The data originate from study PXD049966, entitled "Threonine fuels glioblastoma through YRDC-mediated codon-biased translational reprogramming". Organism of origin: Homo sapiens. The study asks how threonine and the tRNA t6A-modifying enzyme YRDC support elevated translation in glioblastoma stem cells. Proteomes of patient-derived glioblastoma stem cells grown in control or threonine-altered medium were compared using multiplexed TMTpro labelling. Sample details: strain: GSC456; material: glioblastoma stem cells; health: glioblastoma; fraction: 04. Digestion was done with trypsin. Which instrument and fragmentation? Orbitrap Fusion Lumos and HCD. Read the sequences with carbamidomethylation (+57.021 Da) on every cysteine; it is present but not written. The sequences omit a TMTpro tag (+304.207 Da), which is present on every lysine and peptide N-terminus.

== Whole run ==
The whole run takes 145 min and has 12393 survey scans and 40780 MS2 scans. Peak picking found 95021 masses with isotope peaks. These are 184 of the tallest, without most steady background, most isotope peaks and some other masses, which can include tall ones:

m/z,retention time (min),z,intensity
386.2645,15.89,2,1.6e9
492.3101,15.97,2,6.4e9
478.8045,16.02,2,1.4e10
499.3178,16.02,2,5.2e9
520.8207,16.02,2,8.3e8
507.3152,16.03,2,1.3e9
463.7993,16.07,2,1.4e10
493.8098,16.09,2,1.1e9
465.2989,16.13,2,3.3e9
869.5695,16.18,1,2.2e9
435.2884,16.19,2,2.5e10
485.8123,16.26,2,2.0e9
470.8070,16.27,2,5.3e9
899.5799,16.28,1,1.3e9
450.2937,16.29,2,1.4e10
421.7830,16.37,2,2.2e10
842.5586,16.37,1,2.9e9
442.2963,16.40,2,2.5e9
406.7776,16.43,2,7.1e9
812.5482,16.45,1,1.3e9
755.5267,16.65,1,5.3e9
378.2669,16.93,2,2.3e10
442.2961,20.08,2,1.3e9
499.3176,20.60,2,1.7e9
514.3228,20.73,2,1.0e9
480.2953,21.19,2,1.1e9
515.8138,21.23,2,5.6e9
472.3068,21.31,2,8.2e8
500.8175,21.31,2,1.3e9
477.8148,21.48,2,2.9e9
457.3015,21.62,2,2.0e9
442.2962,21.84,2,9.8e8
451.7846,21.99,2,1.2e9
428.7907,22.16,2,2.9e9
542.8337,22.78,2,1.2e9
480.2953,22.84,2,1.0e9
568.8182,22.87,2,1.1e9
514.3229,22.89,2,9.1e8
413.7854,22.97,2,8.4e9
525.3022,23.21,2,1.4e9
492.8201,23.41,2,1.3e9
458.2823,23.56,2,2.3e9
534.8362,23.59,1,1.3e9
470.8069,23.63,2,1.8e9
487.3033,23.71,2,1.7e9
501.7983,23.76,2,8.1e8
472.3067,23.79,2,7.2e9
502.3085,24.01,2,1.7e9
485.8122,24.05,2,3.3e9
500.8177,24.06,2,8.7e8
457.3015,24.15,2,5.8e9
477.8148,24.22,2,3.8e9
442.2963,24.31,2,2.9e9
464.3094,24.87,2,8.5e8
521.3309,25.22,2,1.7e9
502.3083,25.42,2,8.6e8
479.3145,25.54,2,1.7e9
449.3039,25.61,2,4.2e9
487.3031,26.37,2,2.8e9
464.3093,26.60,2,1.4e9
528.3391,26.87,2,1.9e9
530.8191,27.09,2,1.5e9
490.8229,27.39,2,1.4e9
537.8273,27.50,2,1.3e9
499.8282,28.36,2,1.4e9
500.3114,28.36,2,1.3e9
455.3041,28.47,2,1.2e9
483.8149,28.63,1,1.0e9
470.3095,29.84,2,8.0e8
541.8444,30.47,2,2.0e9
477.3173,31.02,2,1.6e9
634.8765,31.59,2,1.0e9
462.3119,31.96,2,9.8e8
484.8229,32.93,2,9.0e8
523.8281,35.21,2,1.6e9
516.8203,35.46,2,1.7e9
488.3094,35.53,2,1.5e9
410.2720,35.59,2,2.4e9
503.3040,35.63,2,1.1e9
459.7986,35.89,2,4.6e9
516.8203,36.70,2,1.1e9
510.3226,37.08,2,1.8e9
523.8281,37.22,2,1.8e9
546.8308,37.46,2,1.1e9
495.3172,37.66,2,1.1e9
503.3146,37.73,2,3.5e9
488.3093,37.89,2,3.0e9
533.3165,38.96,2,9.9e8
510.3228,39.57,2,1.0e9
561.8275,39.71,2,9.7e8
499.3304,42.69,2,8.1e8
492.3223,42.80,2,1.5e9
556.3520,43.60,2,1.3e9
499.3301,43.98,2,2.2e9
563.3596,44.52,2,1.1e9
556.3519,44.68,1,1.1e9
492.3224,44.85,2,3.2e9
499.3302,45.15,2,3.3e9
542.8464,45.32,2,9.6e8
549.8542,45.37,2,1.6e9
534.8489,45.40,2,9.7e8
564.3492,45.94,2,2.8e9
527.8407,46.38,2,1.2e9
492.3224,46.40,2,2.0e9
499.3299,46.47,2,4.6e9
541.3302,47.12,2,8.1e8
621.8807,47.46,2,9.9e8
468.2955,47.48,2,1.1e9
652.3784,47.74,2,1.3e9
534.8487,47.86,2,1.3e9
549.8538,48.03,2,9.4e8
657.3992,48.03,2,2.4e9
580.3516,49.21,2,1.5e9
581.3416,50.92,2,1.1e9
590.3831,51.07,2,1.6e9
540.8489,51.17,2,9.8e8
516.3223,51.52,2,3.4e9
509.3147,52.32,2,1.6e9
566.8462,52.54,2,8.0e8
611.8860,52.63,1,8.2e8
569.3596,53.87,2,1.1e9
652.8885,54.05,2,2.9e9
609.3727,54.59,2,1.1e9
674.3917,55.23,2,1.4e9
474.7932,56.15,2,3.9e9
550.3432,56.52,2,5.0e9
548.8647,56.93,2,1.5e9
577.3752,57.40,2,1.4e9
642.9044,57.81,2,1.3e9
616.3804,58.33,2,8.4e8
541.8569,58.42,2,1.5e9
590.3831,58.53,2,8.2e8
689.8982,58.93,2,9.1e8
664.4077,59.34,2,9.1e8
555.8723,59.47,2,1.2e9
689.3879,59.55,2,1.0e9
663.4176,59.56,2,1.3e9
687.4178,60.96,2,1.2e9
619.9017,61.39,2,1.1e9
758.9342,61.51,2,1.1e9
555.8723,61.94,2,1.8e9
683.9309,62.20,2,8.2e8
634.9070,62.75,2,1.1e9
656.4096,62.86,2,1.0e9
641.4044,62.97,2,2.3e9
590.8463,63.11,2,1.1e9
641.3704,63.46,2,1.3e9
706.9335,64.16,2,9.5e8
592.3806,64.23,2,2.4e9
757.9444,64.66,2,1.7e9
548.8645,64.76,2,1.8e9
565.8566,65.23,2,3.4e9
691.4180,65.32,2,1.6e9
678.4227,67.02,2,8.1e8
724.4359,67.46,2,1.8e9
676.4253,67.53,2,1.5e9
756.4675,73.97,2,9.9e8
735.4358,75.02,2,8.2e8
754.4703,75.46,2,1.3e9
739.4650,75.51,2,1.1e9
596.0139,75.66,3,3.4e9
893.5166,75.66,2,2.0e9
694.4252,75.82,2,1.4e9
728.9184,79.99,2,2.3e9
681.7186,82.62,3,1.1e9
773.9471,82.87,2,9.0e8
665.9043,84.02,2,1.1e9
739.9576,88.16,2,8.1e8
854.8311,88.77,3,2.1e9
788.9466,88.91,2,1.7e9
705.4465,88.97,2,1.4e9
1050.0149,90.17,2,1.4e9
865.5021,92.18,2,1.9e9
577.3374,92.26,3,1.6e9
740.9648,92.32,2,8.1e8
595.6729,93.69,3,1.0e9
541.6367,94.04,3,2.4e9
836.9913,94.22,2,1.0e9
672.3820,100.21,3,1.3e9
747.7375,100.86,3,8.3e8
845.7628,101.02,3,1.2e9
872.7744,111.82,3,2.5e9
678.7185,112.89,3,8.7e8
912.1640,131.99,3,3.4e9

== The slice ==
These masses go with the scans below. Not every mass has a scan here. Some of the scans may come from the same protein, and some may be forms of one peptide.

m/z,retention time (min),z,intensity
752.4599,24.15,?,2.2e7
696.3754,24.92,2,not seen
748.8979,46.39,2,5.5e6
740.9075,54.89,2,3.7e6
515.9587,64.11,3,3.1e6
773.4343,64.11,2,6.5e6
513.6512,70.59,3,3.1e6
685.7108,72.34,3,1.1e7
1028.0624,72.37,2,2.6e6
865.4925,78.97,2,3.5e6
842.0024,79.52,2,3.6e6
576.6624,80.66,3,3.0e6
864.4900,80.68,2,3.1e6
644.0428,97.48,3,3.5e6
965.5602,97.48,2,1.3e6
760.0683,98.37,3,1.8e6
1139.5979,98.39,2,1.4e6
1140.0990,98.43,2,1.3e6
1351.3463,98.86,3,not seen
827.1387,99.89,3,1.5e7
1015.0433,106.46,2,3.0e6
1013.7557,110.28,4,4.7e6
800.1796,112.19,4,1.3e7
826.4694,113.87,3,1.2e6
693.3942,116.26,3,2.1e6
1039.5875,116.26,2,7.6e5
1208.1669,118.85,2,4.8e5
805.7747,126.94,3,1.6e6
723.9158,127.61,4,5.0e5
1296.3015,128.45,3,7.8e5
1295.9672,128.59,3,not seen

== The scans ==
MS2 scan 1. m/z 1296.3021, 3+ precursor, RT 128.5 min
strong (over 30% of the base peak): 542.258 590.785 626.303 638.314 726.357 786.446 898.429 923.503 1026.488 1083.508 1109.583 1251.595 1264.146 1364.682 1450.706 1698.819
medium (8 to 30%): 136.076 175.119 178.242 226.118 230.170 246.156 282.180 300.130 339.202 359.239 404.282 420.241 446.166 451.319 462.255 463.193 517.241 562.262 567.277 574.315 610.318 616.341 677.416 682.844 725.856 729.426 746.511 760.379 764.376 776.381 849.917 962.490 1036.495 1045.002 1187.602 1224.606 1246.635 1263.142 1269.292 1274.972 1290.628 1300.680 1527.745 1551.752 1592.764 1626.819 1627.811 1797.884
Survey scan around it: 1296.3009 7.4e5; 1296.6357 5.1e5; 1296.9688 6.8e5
Hits:
#1 DM(ox)APYQGPALYVYNNAVFTPEDWHGIQEIAR selected as M+1, probability 99%
Annotation: 175.12 (y1 +R), 246.16 (y2 +A), 359.24 (y3 +I), 616.34 (y5 +QE), 729.43 (y6 +I), 786.45 (y7 +G), 923.50 (y8 +H), 462.26 (y8^2+), 1109.58 (y9 +W), 1224.61 (y10 +D), 1450.71 (y12 +PE), 725.86 (y12^2+), 1551.75 (y13 +T), 776.38 (y13^2+), 1698.82 (y14 +F), 849.92 (y14^2+), 1797.88 (y15 +V), 420.24 (b1 +D), 567.28 (b2 +M(ox)), 638.31 (b3 +A), 898.43 (b5 +PY), 1026.49 (b6 +Q), 1083.51 (b7 +G), 1251.60 (b9 +PA), 1364.68 (b10 +L), 1527.75 (b11 +Y), 1626.82 (b12 +V), 574.32 (b3-64), 962.49 (b6-64), 1187.60 (b9-64), 1300.68 (b10-64), 610.32 (a3), 226.12 (internal-GPA), 282.18 (internal-PAL), 300.13 (internal-NNA), 339.20 (internal-GPAL), 463.19 (internal-YNNA), 136.08 (Imm-Y), 726.36 (y12^2+ 13C), 1627.81 (b12 13C)

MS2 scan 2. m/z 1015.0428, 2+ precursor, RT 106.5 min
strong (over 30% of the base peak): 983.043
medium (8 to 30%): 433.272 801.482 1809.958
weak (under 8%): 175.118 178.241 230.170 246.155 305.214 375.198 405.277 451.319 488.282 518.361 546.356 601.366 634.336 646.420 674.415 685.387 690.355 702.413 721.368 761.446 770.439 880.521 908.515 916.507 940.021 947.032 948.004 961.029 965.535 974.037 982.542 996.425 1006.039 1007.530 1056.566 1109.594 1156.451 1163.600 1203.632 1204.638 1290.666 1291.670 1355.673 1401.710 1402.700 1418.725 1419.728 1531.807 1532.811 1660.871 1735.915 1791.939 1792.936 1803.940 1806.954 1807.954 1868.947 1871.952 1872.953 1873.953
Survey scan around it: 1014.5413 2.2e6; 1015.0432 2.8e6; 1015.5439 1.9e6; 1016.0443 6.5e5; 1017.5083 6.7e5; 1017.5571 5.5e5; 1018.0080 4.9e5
Hits:
#1 QLQSFGM(ox)DVTLLEAR selected as M+1, probability 99%
Annotation: 175.12 (y1 +R), 246.16 (y2 +A), 375.20 (y3 +E), 488.28 (y4 +L), 601.37 (y5 +L), 702.41 (y6 +T), 801.48 (y7 +V), 916.51 (y8 +D), 433.27 (b1 +Q), 546.36 (b2 +L), 674.42 (b3 +Q), 761.45 (b4 +S), 908.52 (b5 +F), 965.54 (b6 +G), 685.39 (y6-17), 1056.57 (y10-64), 1203.63 (y11-64), 1290.67 (y12-64), 1418.73 (y13-64), 1531.81 (y14-64), 1163.60 (b8-64), 405.28 (a1), 518.36 (a2), 646.42 (a3), 880.52 (a5), 982.54 (prec-64^2+), 305.21 (intact tag), 983.04 (prec-64^2+ 13C), 1204.64 (y11-64 13C), 1291.67 (y12-64 13C), 1419.73 (y13-64 13C), 1532.81 (y14-64 13C)

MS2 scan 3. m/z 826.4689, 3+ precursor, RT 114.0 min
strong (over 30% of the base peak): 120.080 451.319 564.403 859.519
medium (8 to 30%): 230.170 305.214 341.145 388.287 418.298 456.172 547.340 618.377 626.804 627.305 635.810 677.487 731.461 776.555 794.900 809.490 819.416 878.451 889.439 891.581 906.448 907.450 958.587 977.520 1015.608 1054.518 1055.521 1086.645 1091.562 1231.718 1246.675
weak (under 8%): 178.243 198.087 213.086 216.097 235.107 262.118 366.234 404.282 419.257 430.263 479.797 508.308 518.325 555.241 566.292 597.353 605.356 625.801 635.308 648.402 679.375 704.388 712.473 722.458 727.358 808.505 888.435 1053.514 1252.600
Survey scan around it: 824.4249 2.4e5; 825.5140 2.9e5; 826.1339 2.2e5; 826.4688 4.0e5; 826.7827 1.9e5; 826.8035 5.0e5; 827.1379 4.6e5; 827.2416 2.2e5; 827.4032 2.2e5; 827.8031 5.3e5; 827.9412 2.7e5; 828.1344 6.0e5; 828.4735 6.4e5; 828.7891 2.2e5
Hits:
#1 IEALQVGACPDQDVLLK, probability 99%
Annotation: 451.32 (y1 +K), 564.40 (y2 +L), 677.49 (y3 +L), 776.56 (y4 +V), 891.58 (y5 +D), 1231.72 (y8 +PDQ), 418.30 (b1 +I), 547.34 (b2 +E), 618.38 (b3 +A), 731.46 (b4 +L), 859.52 (b5 +Q), 958.59 (b6 +V), 1015.61 (b7 +G), 1086.65 (b8 +A), 1246.68 (b9 +C), 213.09 (internal-PD), 341.15 (internal-PDQ), 456.17 (internal-PDQD), 555.24 (internal-PDQDV), 305.21 (intact tag)

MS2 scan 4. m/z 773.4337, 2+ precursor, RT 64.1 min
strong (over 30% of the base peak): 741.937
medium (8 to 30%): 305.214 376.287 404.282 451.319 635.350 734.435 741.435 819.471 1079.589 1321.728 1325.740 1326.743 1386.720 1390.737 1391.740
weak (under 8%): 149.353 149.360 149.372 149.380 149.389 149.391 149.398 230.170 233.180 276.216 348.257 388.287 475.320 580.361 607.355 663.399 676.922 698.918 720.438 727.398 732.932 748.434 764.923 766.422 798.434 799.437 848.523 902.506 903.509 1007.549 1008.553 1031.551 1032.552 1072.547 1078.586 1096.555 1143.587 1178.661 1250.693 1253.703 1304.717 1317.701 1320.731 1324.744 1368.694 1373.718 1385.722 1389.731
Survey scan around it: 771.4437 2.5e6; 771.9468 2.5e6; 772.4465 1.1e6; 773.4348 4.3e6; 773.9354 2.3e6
Hits:
#1 VACIAM(ox)EK, probability 99%
Annotation: 451.32 (y1 +K), 580.36 (y2 +E), 727.40 (y3 +M(ox)), 798.43 (y4 +A), 404.28 (b1 +V), 475.32 (b2 +A), 635.35 (b3 +C), 748.43 (b4 +I), 819.47 (b5 +A), 663.40 (y3-64), 734.44 (y4-64), 1007.55 (y6-64), 1078.59 (y7-64), 902.51 (b6-64), 1031.55 (b7-64), 376.29 (a1), 607.36 (a3), 720.44 (a4), 741.44 (prec-64^2+), 764.92 (prec-17^2+), 305.21 (intact tag)

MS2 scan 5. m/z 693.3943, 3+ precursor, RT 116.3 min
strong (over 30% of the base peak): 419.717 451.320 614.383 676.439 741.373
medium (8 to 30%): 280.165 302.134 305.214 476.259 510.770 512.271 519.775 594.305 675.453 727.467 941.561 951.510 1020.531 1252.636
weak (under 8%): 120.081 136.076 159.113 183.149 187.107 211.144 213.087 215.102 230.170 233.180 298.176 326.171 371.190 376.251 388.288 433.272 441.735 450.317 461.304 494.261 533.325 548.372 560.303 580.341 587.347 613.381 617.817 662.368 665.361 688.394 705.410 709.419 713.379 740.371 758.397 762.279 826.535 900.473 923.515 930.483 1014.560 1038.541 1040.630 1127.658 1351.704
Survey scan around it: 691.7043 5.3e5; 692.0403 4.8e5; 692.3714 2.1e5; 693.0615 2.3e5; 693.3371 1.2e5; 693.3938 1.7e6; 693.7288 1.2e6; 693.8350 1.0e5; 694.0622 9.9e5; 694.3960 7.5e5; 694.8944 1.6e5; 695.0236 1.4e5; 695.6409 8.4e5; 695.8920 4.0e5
Hits:
#1 SSDFPLSVDVIYK, probability 99%
Annotation: 451.32 (y1 +K), 614.38 (y2 +Y), 727.47 (y3 +I), 826.54 (y4 +V), 941.56 (y5 +D), 1040.63 (y6 +V), 1127.66 (y7 +S), 594.31 (b3 +SSD), 741.37 (b4 +F), 951.51 (b6 +PL), 1038.54 (b7 +S), 1252.64 (b9 +VD), 1351.70 (b10 +V), 1020.53 (b7-18), 713.38 (a4), 923.52 (a6), 159.11 (internal-SV-28), 183.15 (internal-PL-28), 187.11 (internal-SV), 211.14 (internal-PL), 215.10 (internal-VD), 280.17 (internal-PLS-18), 298.18 (internal-PLS), 302.13 (internal-SVD), 512.27 (internal-PLSVD), 120.08 (Imm-F), 136.08 (Imm-Y), 305.21 (intact tag)

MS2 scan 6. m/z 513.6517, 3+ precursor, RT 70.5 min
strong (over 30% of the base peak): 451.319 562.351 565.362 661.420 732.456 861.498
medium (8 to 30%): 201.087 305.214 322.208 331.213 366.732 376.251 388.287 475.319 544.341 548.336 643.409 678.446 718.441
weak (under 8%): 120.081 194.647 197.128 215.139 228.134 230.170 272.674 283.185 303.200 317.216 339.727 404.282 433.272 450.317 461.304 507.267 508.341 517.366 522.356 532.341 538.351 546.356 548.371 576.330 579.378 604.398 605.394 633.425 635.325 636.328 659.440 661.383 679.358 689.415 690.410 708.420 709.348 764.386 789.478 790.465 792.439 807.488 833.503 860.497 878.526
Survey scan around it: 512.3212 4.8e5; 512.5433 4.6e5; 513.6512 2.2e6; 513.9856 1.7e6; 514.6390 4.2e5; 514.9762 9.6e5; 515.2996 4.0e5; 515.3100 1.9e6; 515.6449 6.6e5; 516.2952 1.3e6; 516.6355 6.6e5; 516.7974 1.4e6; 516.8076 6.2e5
Hits:
#1 AVSVAEINK, probability 99%
Annotation: 451.32 (y1 +K), 565.36 (y2 +N), 283.19 (y2^2+), 678.45 (y3 +I), 339.73 (y3^2+), 807.49 (y4 +E), 878.53 (y5 +A), 376.25 (b1 +A), 475.32 (b2 +V), 562.35 (b3 +S), 661.42 (b4 +V), 732.46 (b5 +A), 861.50 (b6 +E), 548.34 (y2-17), 331.21 (y3-17^2+), 789.48 (y4-18), 790.47 (y4-17), 544.34 (b3-18), 643.41 (b4-18), 633.43 (a4), 833.50 (a6), 201.09 (internal-AE), 228.13 (internal-IN), 305.21 (intact tag)

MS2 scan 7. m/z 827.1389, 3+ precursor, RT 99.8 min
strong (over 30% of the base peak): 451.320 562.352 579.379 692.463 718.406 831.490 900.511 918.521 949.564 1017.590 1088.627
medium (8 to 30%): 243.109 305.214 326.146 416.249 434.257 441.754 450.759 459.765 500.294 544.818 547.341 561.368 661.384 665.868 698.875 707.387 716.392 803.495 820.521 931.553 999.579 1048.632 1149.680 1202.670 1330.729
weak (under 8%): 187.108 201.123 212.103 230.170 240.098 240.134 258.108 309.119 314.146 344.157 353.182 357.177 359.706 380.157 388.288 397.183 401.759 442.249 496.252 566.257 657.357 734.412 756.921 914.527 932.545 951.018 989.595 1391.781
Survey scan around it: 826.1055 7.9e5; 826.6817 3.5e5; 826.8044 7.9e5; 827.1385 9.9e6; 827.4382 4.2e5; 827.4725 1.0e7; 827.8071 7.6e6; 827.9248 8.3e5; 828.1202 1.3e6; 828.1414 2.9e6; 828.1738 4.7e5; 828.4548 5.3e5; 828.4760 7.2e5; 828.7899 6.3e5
Hits:
#1 EINGISVANQTVEQLQK, probability 99%
Annotation: 451.32 (y1 +K), 579.38 (y2 +Q), 692.46 (y3 +L), 820.52 (y4 +Q), 949.56 (y5 +E), 1048.63 (y6 +V), 1149.68 (y7 +T), 1391.78 (y9 +NQ), 434.26 (b1 +E), 547.34 (b2 +I), 661.38 (b3 +N), 718.41 (b4 +G), 831.49 (b5 +I), 918.52 (b6 +S), 1017.59 (b7 +V), 1088.63 (b8 +A), 1202.67 (b9 +N), 1330.73 (b10 +Q), 561.37 (y2-18), 562.35 (y2-17), 803.50 (y4-17), 931.55 (y5-18), 932.55 (y5-17), 900.51 (b6-18), 999.58 (b7-18), 989.60 (a7), 187.11 (internal-SV), 201.12 (internal-IS), 240.10 (internal-EQ-18), 243.11 (internal-NQ), 258.11 (internal-EQ), 314.15 (internal-ANQ), 326.15 (internal-NQT-18), 344.16 (internal-NQT), 357.18 (internal-VEQ), 305.21 (intact tag)

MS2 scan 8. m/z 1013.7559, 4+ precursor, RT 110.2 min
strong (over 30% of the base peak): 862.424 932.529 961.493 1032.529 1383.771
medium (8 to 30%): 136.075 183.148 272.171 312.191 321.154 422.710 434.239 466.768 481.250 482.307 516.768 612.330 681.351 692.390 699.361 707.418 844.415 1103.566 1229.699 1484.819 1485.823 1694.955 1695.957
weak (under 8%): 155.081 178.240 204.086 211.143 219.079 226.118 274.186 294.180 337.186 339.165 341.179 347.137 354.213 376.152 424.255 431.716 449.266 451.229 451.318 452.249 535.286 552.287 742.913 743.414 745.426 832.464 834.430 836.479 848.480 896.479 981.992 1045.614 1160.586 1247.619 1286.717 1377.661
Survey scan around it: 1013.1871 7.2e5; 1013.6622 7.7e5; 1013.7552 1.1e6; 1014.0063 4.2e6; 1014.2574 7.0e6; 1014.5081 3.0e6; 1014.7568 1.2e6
Hits:
#1 GSYSYVAAGSSGNDYDLM(ox)AQPITPGPSIPGAPQPIPR, probability 99%
Annotation: 272.17 (y2 +PR), 482.31 (y4 +PI), 707.42 (y6 +PQ), 354.21 (y6^2+), 932.53 (y9 +PGA), 466.77 (y9^2+), 1045.61 (y10 +I), 1229.70 (y12 +PS), 1286.72 (y13 +G), 1383.77 (y14 +P), 692.39 (y14^2+), 1484.82 (y15 +T), 742.91 (y15^2+), 1694.96 (y17 +PI), 449.27 (b2 +GS), 612.33 (b3 +Y), 699.36 (b4 +S), 862.42 (b5 +Y), 961.49 (b6 +V), 1032.53 (b7 +A), 1103.57 (b8 +A), 1160.59 (b9 +G), 1247.62 (b10 +S), 681.35 (b4-18), 844.42 (b5-18), 834.43 (a5), 155.08 (internal-PG), 183.15 (internal-PI-28), 211.14 (internal-PI), 219.08 (internal-M(ox)A), 226.12 (internal-QP), 294.18 (internal-PIT-18), 312.19 (internal-PIT), 339.17 (internal-PGPS), 347.14 (internal-M(ox)AQ), 376.15 (internal-DLM(ox)), 451.23 (internal-PGAPQ), 452.25 (internal-PGPSI), 136.08 (Imm-Y), 743.41 (y15^2+ 13C), 1485.82 (y15 13C), 1695.96 (y17 13C)

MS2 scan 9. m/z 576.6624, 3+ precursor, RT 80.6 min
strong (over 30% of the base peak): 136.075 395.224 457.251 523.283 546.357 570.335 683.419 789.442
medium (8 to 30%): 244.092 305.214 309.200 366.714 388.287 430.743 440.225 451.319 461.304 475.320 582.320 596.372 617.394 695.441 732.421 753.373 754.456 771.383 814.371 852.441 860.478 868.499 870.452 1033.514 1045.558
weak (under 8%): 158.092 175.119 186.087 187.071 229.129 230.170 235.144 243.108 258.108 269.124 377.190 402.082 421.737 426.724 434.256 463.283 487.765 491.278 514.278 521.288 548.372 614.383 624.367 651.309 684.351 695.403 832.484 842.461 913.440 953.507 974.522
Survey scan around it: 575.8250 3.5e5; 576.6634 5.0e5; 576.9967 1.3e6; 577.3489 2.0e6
Hits:
#1 GIAADGANALLPANR, probability 99%
Annotation: 175.12 (y1 +R), 457.25 (y4 +PAN), 229.13 (y4^2+), 570.34 (y5 +L), 683.42 (y6 +L), 754.46 (y7 +A), 868.50 (y8 +N), 475.32 (b2 +GI), 546.36 (b3 +A), 617.39 (b4 +A), 732.42 (b5 +D), 789.44 (b6 +G), 860.48 (b7 +A), 974.52 (b8 +N), 1045.56 (b9 +A), 158.09 (y1-17), 440.23 (y4-17), 842.46 (b7-18), 832.48 (a7), 186.09 (internal-AN), 187.07 (internal-AD), 243.11 (internal-GAN), 244.09 (internal-ADG), 258.11 (internal-AAD), 305.21 (intact tag)

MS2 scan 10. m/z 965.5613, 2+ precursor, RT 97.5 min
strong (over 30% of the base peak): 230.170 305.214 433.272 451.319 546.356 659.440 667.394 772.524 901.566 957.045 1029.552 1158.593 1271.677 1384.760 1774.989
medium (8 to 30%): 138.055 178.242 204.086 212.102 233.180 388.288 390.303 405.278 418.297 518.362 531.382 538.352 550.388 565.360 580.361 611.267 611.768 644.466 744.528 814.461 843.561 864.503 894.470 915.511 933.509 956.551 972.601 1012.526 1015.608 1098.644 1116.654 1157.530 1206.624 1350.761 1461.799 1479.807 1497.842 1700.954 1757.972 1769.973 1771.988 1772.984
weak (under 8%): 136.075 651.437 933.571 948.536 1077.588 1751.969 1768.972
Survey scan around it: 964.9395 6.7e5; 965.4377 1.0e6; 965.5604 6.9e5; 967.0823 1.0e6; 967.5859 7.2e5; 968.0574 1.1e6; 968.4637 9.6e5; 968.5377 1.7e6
Hits:
#1 QILLENTFSEK, probability 99%
Annotation: 451.32 (y1 +K), 580.36 (y2 +E), 667.39 (y3 +S), 814.46 (y4 +F), 915.51 (y5 +T), 1029.55 (y6 +N), 1158.59 (y7 +E), 1271.68 (y8 +L), 1384.76 (y9 +L), 1497.84 (y10 +I), 433.27 (b1 +Q), 546.36 (b2 +I), 659.44 (b3 +L), 772.52 (b4 +L), 901.57 (b5 +E), 1015.61 (b6 +N), 1116.65 (b7 +T), 1350.76 (b9 +FS), 1479.81 (b10 +E), 1012.53 (y6-17), 1098.64 (b7-18), 1461.80 (b10-18), 405.28 (a1), 518.36 (a2), 744.53 (a4), 956.55 (prec-18^2+), 957.05 (prec-17^2+), 305.21 (intact tag)

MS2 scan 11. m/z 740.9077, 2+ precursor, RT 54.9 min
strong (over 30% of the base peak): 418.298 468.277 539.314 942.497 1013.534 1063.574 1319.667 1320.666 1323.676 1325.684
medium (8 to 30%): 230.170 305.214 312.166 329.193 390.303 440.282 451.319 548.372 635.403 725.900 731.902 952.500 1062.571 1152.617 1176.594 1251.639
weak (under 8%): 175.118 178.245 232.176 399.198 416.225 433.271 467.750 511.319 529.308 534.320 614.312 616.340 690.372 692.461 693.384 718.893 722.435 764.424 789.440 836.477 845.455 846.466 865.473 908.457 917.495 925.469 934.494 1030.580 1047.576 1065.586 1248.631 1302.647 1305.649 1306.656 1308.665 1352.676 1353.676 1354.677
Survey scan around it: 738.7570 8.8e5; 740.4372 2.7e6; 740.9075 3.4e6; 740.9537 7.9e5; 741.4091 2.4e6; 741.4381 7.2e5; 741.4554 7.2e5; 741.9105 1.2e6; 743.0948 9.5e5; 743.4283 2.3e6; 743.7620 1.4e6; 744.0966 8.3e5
Hits:
#1 YAPGATSISPGR, probability 99%
Annotation: 175.12 (y1 +R), 329.19 (y3 +PG), 416.23 (y4 +S), 529.31 (y5 +I), 616.34 (y6 +S), 942.50 (y10), 1013.53 (y11 +A), 468.28 (b1 +Y), 539.31 (b2 +A), 693.38 (b4 +PG), 764.42 (b5 +A), 865.47 (b6 +T), 952.50 (b7 +S), 1065.59 (b8 +I), 1152.62 (b9 +S), 312.17 (y3-17), 399.20 (y4-17), 925.47 (y10-17), 934.49 (b7-18), 1047.58 (b8-18), 440.28 (a1), 511.32 (a2), 731.90 (prec-18^2+), 305.21 (intact tag)
Looks chimeric with: QQEVQLK (2+, m/z 740.95): 451.32 (y1), 690.37 (b3), 692.46 (y3), 789.44 (b4), 917.50 (b5), 1030.58 (b6)

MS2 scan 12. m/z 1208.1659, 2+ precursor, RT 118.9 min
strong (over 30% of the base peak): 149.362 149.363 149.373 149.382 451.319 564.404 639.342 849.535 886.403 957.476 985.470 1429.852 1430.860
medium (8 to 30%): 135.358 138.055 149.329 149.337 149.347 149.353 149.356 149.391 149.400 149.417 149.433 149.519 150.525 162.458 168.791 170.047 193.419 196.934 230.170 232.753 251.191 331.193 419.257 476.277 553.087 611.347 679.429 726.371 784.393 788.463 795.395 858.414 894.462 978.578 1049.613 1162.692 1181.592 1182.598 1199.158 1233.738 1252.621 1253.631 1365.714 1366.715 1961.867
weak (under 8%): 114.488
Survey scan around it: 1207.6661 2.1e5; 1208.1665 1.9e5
Hits:
#1 NGYSCVPVALAEGLDIK selected as M+1, probability 99%
Annotation: 451.32 (y1 +K), 564.40 (y2 +I), 679.43 (y3 +D), 849.54 (y5 +GL), 978.58 (y6 +E), 1049.61 (y7 +A), 1162.69 (y8 +L), 1233.74 (y9 +A), 1429.85 (y11 +PV), 419.26 (b1 +N), 476.28 (b2 +G), 639.34 (b3 +Y), 726.37 (b4 +S), 886.40 (b5 +C), 985.47 (b6 +V), 1181.59 (b8 +PV), 1252.62 (b9 +A), 1365.71 (b10 +L), 611.35 (a3), 858.41 (a5), 957.48 (a6), 1199.16 (prec-17^2+), 1182.60 (b8 13C), 1253.63 (b9 13C), 1366.72 (b10 13C), 1430.86 (y11 13C)

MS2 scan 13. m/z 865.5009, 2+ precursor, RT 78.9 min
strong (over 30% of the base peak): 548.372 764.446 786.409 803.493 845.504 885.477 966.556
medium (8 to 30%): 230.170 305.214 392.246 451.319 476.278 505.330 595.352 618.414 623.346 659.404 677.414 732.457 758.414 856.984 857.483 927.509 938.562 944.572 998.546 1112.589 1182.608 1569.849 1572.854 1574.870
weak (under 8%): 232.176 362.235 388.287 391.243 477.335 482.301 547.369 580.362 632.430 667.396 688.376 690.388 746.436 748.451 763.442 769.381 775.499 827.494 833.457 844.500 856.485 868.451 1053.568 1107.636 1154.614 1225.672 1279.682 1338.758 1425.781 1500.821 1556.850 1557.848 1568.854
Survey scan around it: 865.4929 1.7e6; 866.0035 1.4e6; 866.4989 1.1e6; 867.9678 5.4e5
Hits:
#1 SILNAYPSEK, probability 99%
Annotation: 451.32 (y1 +K), 580.36 (y2 +E), 667.40 (y3 +S), 764.45 (y4 +P), 927.51 (y5 +Y), 998.55 (y6 +A), 1112.59 (y7 +N), 1225.67 (y8 +L), 1338.76 (y9 +I), 392.25 (b1 +S), 505.33 (b2 +I), 618.41 (b3 +L), 732.46 (b4 +N), 803.49 (b5 +A), 966.56 (b6 +Y), 1279.68 (b9 +PSE), 746.44 (y4-18), 477.34 (a2), 775.50 (a5), 938.56 (a6), 856.98 (prec-17^2+), 305.21 (intact tag), 857.48 (prec-17^2+ 13C)

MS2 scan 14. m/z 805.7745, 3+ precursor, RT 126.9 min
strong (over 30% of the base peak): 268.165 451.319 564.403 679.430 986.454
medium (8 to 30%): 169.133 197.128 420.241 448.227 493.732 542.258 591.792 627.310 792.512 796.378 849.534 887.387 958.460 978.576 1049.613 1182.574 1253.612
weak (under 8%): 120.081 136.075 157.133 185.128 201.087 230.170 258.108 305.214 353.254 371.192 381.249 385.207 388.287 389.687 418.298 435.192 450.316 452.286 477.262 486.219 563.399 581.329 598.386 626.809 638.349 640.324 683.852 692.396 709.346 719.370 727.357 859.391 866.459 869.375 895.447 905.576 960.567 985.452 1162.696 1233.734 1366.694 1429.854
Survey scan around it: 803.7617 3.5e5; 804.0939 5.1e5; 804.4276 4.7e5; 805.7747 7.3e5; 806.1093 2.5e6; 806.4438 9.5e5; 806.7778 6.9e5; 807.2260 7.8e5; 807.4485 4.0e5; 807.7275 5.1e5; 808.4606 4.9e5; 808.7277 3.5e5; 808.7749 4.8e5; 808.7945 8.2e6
Hits:
#1 N(deam)GYSCVPVALAEGLDIK, probability 99%
Annotation: 451.32 (y1 +K), 564.40 (y2 +I), 679.43 (y3 +D), 792.51 (y4 +L), 849.53 (y5 +G), 978.58 (y6 +E), 1049.61 (y7 +A), 1162.70 (y8 +L), 1233.73 (y9 +A), 1429.85 (y11 +PV), 420.24 (b1 +N(deam)), 477.26 (b2 +G), 640.32 (b3 +Y), 727.36 (b4 +S), 887.39 (b5 +C), 986.45 (b6 +V), 1182.57 (b8 +PV), 1253.61 (b9 +A), 1366.69 (b10 +L), 960.57 (y6-18), 709.35 (b4-18), 869.38 (b5-18), 859.39 (a5), 958.46 (a6), 157.13 (internal-AL-28), 169.13 (internal-VP-28), 185.13 (internal-AL), 197.13 (internal-VP), 201.09 (internal-AE), 258.11 (internal-AEG), 268.17 (internal-PVA), 371.19 (internal-LAEG), 381.25 (internal-PVAL), 385.21 (internal-ALAE), 452.29 (internal-PVALA), 581.33 (internal-PVALAE), 136.08 (Imm-Y), 305.21 (intact tag)

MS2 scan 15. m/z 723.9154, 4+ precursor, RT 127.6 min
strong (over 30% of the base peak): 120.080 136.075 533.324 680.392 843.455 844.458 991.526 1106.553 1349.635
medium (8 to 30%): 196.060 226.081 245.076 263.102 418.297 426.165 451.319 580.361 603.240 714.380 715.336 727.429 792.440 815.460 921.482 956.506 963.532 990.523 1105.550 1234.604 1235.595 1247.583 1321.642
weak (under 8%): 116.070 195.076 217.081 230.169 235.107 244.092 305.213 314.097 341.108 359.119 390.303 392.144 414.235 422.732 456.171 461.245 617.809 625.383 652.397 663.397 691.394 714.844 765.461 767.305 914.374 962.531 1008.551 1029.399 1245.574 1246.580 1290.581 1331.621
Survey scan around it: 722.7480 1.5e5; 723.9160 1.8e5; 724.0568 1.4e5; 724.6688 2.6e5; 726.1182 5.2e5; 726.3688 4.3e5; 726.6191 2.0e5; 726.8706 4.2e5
Hits:
#1 LSSAEELSEIKEQLFEK, probability 90%
Annotation: 451.32 (y1 +K), 580.36 (y2 +E), 727.43 (y3 +F), 765.46 (y7^2+), 418.30 (b1 +L), 663.40 (b4 +SSA), 792.44 (b5 +E), 921.48 (b6 +E), 390.30 (a1), 120.08 (Imm-F), 305.21 (intact tag)

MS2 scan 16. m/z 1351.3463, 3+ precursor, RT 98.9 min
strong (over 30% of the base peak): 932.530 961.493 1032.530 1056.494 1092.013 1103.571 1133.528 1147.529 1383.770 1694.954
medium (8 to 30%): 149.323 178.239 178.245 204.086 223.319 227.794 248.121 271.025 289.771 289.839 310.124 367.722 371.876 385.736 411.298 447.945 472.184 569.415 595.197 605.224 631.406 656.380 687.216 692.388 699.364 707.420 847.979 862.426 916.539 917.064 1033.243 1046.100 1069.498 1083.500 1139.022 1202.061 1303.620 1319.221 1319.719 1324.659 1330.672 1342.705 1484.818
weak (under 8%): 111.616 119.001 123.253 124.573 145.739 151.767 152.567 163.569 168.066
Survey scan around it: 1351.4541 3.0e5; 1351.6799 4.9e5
Same neutral mass as scan 8, in a different charge state, but 11 min earlier. The peaks in common include scan 8's b7, b8, y6, y9, y14, y14^2+, y15 and y17.
Hits:
#1 GSYSYVAAGSSGNDYDLM(ox)AQPITPGPSIPGAPQPIPR, probability 90%
Annotation: 707.42 (y6), 932.53 (y9 +PGA), 1383.77 (y14), 692.39 (y14^2+), 1484.82 (y15 +T), 1694.95 (y17 +PI), 847.98 (y17^2+), 699.36 (b4), 862.43 (b5 +Y), 961.49 (b6 +V), 1032.53 (b7 +A), 1103.57 (b8 +A)

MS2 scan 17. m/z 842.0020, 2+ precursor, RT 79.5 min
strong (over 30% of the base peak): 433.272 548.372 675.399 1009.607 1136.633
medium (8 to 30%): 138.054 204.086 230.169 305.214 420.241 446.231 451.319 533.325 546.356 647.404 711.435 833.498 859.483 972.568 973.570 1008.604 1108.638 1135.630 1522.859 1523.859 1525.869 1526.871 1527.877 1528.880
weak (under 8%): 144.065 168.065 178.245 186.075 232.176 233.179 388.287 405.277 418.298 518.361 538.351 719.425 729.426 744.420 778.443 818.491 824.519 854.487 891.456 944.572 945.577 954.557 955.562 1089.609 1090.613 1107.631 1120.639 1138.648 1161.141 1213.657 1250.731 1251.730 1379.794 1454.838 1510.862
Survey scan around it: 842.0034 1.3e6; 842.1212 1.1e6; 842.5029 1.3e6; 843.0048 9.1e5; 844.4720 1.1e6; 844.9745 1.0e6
Hits:
#1 QIEPSLYPK, probability 99%
Annotation: 451.32 (y1 +K), 548.37 (y2 +P), 711.44 (y3 +Y), 824.52 (y4 +L), 1008.60 (y6 +PS), 1250.73 (y8 +IE), 433.27 (b1 +Q), 546.36 (b2 +I), 675.40 (b3 +E), 859.48 (b5 +PS), 972.57 (b6 +L), 1135.63 (b7 +Y), 954.56 (b6-18), 405.28 (a1), 518.36 (a2), 647.40 (a3), 944.57 (a6), 1107.63 (a7), 305.21 (intact tag), 973.57 (b6 13C)

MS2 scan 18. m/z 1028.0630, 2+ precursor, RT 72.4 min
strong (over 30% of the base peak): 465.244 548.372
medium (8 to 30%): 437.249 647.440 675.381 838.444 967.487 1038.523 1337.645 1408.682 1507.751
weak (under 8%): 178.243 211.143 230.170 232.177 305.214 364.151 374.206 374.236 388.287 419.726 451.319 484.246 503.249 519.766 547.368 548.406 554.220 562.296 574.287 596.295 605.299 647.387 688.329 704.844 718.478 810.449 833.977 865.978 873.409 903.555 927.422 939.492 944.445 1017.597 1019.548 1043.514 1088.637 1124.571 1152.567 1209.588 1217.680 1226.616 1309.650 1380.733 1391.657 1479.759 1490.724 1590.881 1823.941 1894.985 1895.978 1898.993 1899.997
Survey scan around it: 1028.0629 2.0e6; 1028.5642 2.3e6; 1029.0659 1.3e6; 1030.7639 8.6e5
Hits:
#1 CPLYEANGQAVPK, probability 99%
Annotation: 451.32 (y1 +K), 548.37 (y2 +P), 647.44 (y3 +V), 718.48 (y4 +A), 903.56 (y6 +GQ), 1017.60 (y7 +N), 1088.64 (y8 +A), 1217.68 (y9 +E), 1380.73 (y10 +Y), 1590.88 (y12 +PL), 465.24 (b1 +C), 562.30 (b2 +P), 675.38 (b3 +L), 838.44 (b4 +Y), 967.49 (b5 +E), 1038.52 (b6 +A), 1152.57 (b7 +N), 1209.59 (b8 +G), 1337.65 (b9 +Q), 1408.68 (b10 +A), 1507.75 (b11 +V), 1391.66 (b10-17), 1490.72 (b11-17), 437.25 (a1), 647.39 (a3), 810.45 (a4), 939.49 (a5), 1124.57 (a7), 1309.65 (a9), 1479.76 (a11), 1019.55 (prec-17^2+), 211.14 (internal-PL), 364.15 (internal-YEA), 374.21 (internal-PLY), 503.25 (internal-PLYE), 574.29 (internal-PLYEA), 688.33 (internal-PLYEAN), 305.21 (intact tag)

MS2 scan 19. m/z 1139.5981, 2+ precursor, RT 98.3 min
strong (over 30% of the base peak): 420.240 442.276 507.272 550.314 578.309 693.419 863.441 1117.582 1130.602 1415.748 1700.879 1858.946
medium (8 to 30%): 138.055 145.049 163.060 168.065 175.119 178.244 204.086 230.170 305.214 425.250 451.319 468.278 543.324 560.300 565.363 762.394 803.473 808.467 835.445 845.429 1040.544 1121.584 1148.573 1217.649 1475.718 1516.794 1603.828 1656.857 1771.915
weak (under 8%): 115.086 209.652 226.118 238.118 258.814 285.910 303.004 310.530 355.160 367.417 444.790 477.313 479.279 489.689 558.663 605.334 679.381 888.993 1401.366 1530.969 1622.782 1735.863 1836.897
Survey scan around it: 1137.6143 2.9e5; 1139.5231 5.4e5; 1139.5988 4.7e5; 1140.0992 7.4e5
Hits:
#1 DSAPSTPTSPTEFLTPGLR, probability 99%
Annotation: 175.12 (y1 +R), 442.28 (y4 +PGL), 543.32 (y5 +T), 803.47 (y7 +FL), 1217.65 (y11), 1415.75 (y13 +PT), 1516.79 (y14 +T), 1603.83 (y15 +S), 1700.88 (y16 +P), 1771.92 (y17 +A), 1858.95 (y18 +S), 420.24 (b1 +D), 507.27 (b2 +S), 578.31 (b3 +A), 762.39 (b5 +PS), 863.44 (b6 +T), 1148.57 (b9 +PTS), 1475.72 (b12 +PTE), 1622.78 (b13 +F), 1735.86 (b14 +L), 425.25 (y4-17), 560.30 (b3-18), 845.43 (b6-18), 479.28 (a2), 550.31 (a3), 835.45 (a6), 305.21 (intact tag)

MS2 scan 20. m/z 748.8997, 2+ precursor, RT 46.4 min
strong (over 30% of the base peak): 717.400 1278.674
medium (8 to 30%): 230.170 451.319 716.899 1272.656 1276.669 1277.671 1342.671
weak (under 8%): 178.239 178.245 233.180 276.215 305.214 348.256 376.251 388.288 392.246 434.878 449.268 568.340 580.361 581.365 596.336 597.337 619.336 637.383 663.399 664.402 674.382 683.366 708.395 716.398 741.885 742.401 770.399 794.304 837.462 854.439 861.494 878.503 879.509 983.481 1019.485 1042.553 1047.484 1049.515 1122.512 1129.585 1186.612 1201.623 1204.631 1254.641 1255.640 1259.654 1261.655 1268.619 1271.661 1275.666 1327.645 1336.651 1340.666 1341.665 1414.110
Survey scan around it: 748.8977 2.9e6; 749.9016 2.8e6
Hits:
#1 SGFSSM(ox)EK, probability 90%
Annotation: 451.32 (y1 +K), 580.36 (y2 +E), 392.25 (b1 +S), 449.27 (b2 +G), 596.34 (b3 +F), 683.37 (b4 +S), 770.40 (b5 +S), 663.40 (y3-64), 837.46 (y5-64), 568.34 (a3), 742.40 (a5), 716.90 (prec-64^2+), 305.21 (intact tag)

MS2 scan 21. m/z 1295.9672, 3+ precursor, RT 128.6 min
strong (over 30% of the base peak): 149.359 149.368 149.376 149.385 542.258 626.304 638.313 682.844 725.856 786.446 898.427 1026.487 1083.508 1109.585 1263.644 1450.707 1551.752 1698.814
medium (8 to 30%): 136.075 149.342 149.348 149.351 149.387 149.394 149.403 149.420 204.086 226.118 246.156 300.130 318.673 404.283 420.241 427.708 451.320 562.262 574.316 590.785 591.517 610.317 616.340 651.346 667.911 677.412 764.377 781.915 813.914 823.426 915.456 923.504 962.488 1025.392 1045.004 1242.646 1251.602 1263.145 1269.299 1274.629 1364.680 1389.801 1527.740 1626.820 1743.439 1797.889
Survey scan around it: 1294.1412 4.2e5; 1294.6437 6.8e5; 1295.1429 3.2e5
Hits:
#1 DM(ox)APYQGPALYVYNNAVFTPEDWHGIQEIAR, probability 99%
Annotation: 246.16 (y2 +AR), 616.34 (y5 +QEI), 786.45 (y7 +GI), 923.50 (y8 +H), 1109.59 (y9 +W), 1450.71 (y12 +PED), 725.86 (y12^2+), 1551.75 (y13 +T), 1698.81 (y14 +F), 1797.89 (y15 +V), 420.24 (b1 +D), 638.31 (b3 +M(ox)A), 898.43 (b5 +PY), 1026.49 (b6 +Q), 1083.51 (b7 +G), 1251.60 (b9 +PA), 1364.68 (b10 +L), 1527.74 (b11 +Y), 1626.82 (b12 +V), 574.32 (b3-64), 962.49 (b6-64), 610.32 (a3), 1274.63 (prec-64^3+), 226.12 (internal-GPA), 300.13 (internal-NNA), 136.08 (Imm-Y)

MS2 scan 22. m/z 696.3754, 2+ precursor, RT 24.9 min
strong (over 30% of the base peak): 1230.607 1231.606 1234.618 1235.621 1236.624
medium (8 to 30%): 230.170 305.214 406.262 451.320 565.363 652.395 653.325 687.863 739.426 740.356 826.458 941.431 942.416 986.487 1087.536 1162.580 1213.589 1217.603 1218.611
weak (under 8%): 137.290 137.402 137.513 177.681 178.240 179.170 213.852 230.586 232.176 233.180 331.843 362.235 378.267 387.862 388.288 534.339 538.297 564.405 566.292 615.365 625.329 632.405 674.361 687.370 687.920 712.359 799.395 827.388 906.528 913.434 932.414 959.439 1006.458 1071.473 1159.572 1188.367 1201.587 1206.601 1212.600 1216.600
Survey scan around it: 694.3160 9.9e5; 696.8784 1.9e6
Hits:
#1 TCSSSNK, probability 99%
Annotation: 451.32 (y1 +K), 565.36 (y2 +N), 652.40 (y3 +S), 739.43 (y4 +S), 826.46 (y5 +S), 986.49 (y6 +C), 406.26 (b1 +T), 566.29 (b2 +C), 653.33 (b3 +S), 740.36 (b4 +S), 827.39 (b5 +S), 941.43 (b6 +N), 378.27 (a1), 538.30 (a2), 625.33 (a3), 712.36 (a4), 799.40 (a5), 913.43 (a6), 687.37 (prec-18^2+), 687.86 (prec-17^2+), 305.21 (intact tag)

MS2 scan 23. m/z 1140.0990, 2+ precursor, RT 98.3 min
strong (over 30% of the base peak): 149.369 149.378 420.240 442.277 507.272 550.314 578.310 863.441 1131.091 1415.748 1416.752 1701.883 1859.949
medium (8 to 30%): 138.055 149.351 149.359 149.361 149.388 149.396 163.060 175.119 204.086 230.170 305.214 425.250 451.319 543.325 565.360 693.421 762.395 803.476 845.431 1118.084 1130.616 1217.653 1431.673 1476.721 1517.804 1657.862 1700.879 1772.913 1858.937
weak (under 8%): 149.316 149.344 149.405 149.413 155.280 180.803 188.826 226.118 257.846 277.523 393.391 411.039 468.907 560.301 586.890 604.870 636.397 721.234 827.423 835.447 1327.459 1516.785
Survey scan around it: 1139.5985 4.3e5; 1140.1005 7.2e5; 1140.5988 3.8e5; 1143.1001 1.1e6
Hits:
#1 DSAPSTPTSPTEFLTPGLR selected as M+1, probability 99%
Annotation: 175.12 (y1 +R), 442.28 (y4 +PGL), 543.33 (y5 +T), 803.48 (y7 +FL), 1130.62 (y10 +PTE), 1217.65 (y11 +S), 1415.75 (y13 +PT), 1516.79 (y14 +T), 1700.88 (y16 +PS), 1858.94 (y18 +SA), 420.24 (b1 +D), 507.27 (b2 +S), 578.31 (b3 +A), 762.40 (b5 +PS), 863.44 (b6 +T), 425.25 (y4-17), 560.30 (b3-18), 845.43 (b6-18), 550.31 (a3), 835.45 (a6), 1131.09 (prec-17^2+), 305.21 (intact tag), 1416.75 (y13 13C), 1701.88 (y16 13C), 1859.95 (y18 13C)

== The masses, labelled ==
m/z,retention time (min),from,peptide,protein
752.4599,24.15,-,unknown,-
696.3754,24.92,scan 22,TCSSSNK,SACS
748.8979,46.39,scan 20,SGFSSM(ox)EK,SACS
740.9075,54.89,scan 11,YAPGATSISPGR,SACS
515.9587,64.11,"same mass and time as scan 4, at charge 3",VACIAM(ox)EK,CASK
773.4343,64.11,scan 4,VACIAM(ox)EK,CASK
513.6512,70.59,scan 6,AVSVAEINK,SACS
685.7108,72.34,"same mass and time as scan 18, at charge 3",CPLYEANGQAVPK,KDM1A
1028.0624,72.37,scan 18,CPLYEANGQAVPK,KDM1A
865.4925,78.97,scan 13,SILNAYPSEK,SACS
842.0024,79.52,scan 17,QIEPSLYPK,RPAP3
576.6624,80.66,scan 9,GIAADGANALLPANR,RPAP3
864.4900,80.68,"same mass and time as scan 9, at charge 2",GIAADGANALLPANR,RPAP3
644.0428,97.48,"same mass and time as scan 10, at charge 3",QILLENTFSEK,SACS
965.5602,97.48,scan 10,QILLENTFSEK,SACS
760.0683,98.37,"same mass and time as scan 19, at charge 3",DSAPSTPTSPTEFLTPGLR,SACS
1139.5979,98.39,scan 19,DSAPSTPTSPTEFLTPGLR,SACS
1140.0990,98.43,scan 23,DSAPSTPTSPTEFLTPGLR selected as M+1,SACS
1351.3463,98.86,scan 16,GSYSYVAAGSSGNDYDLM(ox)AQPITPGPSIPGAPQPIPR,KDM1A
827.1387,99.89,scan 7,EINGISVANQTVEQLQK,CASK
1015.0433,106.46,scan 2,QLQSFGM(ox)DVTLLEAR selected as M+1,KDM1A
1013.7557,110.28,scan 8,GSYSYVAAGSSGNDYDLM(ox)AQPITPGPSIPGAPQPIPR,KDM1A
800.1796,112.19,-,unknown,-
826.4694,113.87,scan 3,IEALQVGACPDQDVLLK,SACS
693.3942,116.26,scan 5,SSDFPLSVDVIYK,SACS
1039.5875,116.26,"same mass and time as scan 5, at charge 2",SSDFPLSVDVIYK,SACS
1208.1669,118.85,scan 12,NGYSCVPVALAEGLDIK selected as M+1,KDM1A
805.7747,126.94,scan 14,N(deam)GYSCVPVALAEGLDIK,KDM1A
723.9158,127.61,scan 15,LSSAEELSEIKEQLFEK,SACS
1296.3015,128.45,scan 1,DM(ox)APYQGPALYVYNNAVFTPEDWHGIQEIAR selected as M+1,SACS
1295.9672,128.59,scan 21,DM(ox)APYQGPALYVYNNAVFTPEDWHGIQEIAR,SACS

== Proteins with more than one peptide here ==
- Scans 1, 3, 5, 6, 10, 11, 13, 15, 19, 20, 21, 22 and 23: 11 peptides of Sacsin (SACS, Q9NZJ4). These scans cover residues 147-177, 521-533, 1110-1126, 1741-1747, 2044-2054, 2167-2175, 2534-2543, 2654-2665, 2824-2831, 3504-3520 and 4256-4274 of its 4579 residues.
- Scans 2, 8, 12, 14, 16 and 18: 4 peptides of Lysine-specific histone demethylase 1A (KDM1A, O60341). These scans cover residues 296-310, 360-372, 569-585 and 759-795 of its 852 residues.
- Scans 4 and 7: 2 peptides of Peripheral plasma membrane protein CASK (CASK, O14936). These scans cover residues 538-554 and 682-689 of its 926 residues.
- Scans 9 and 17: 2 peptides of RNA polymerase II-associated protein 3 (RPAP3, Q9H6T3). These scans cover residues 308-322 and 572-580 of its 665 residues.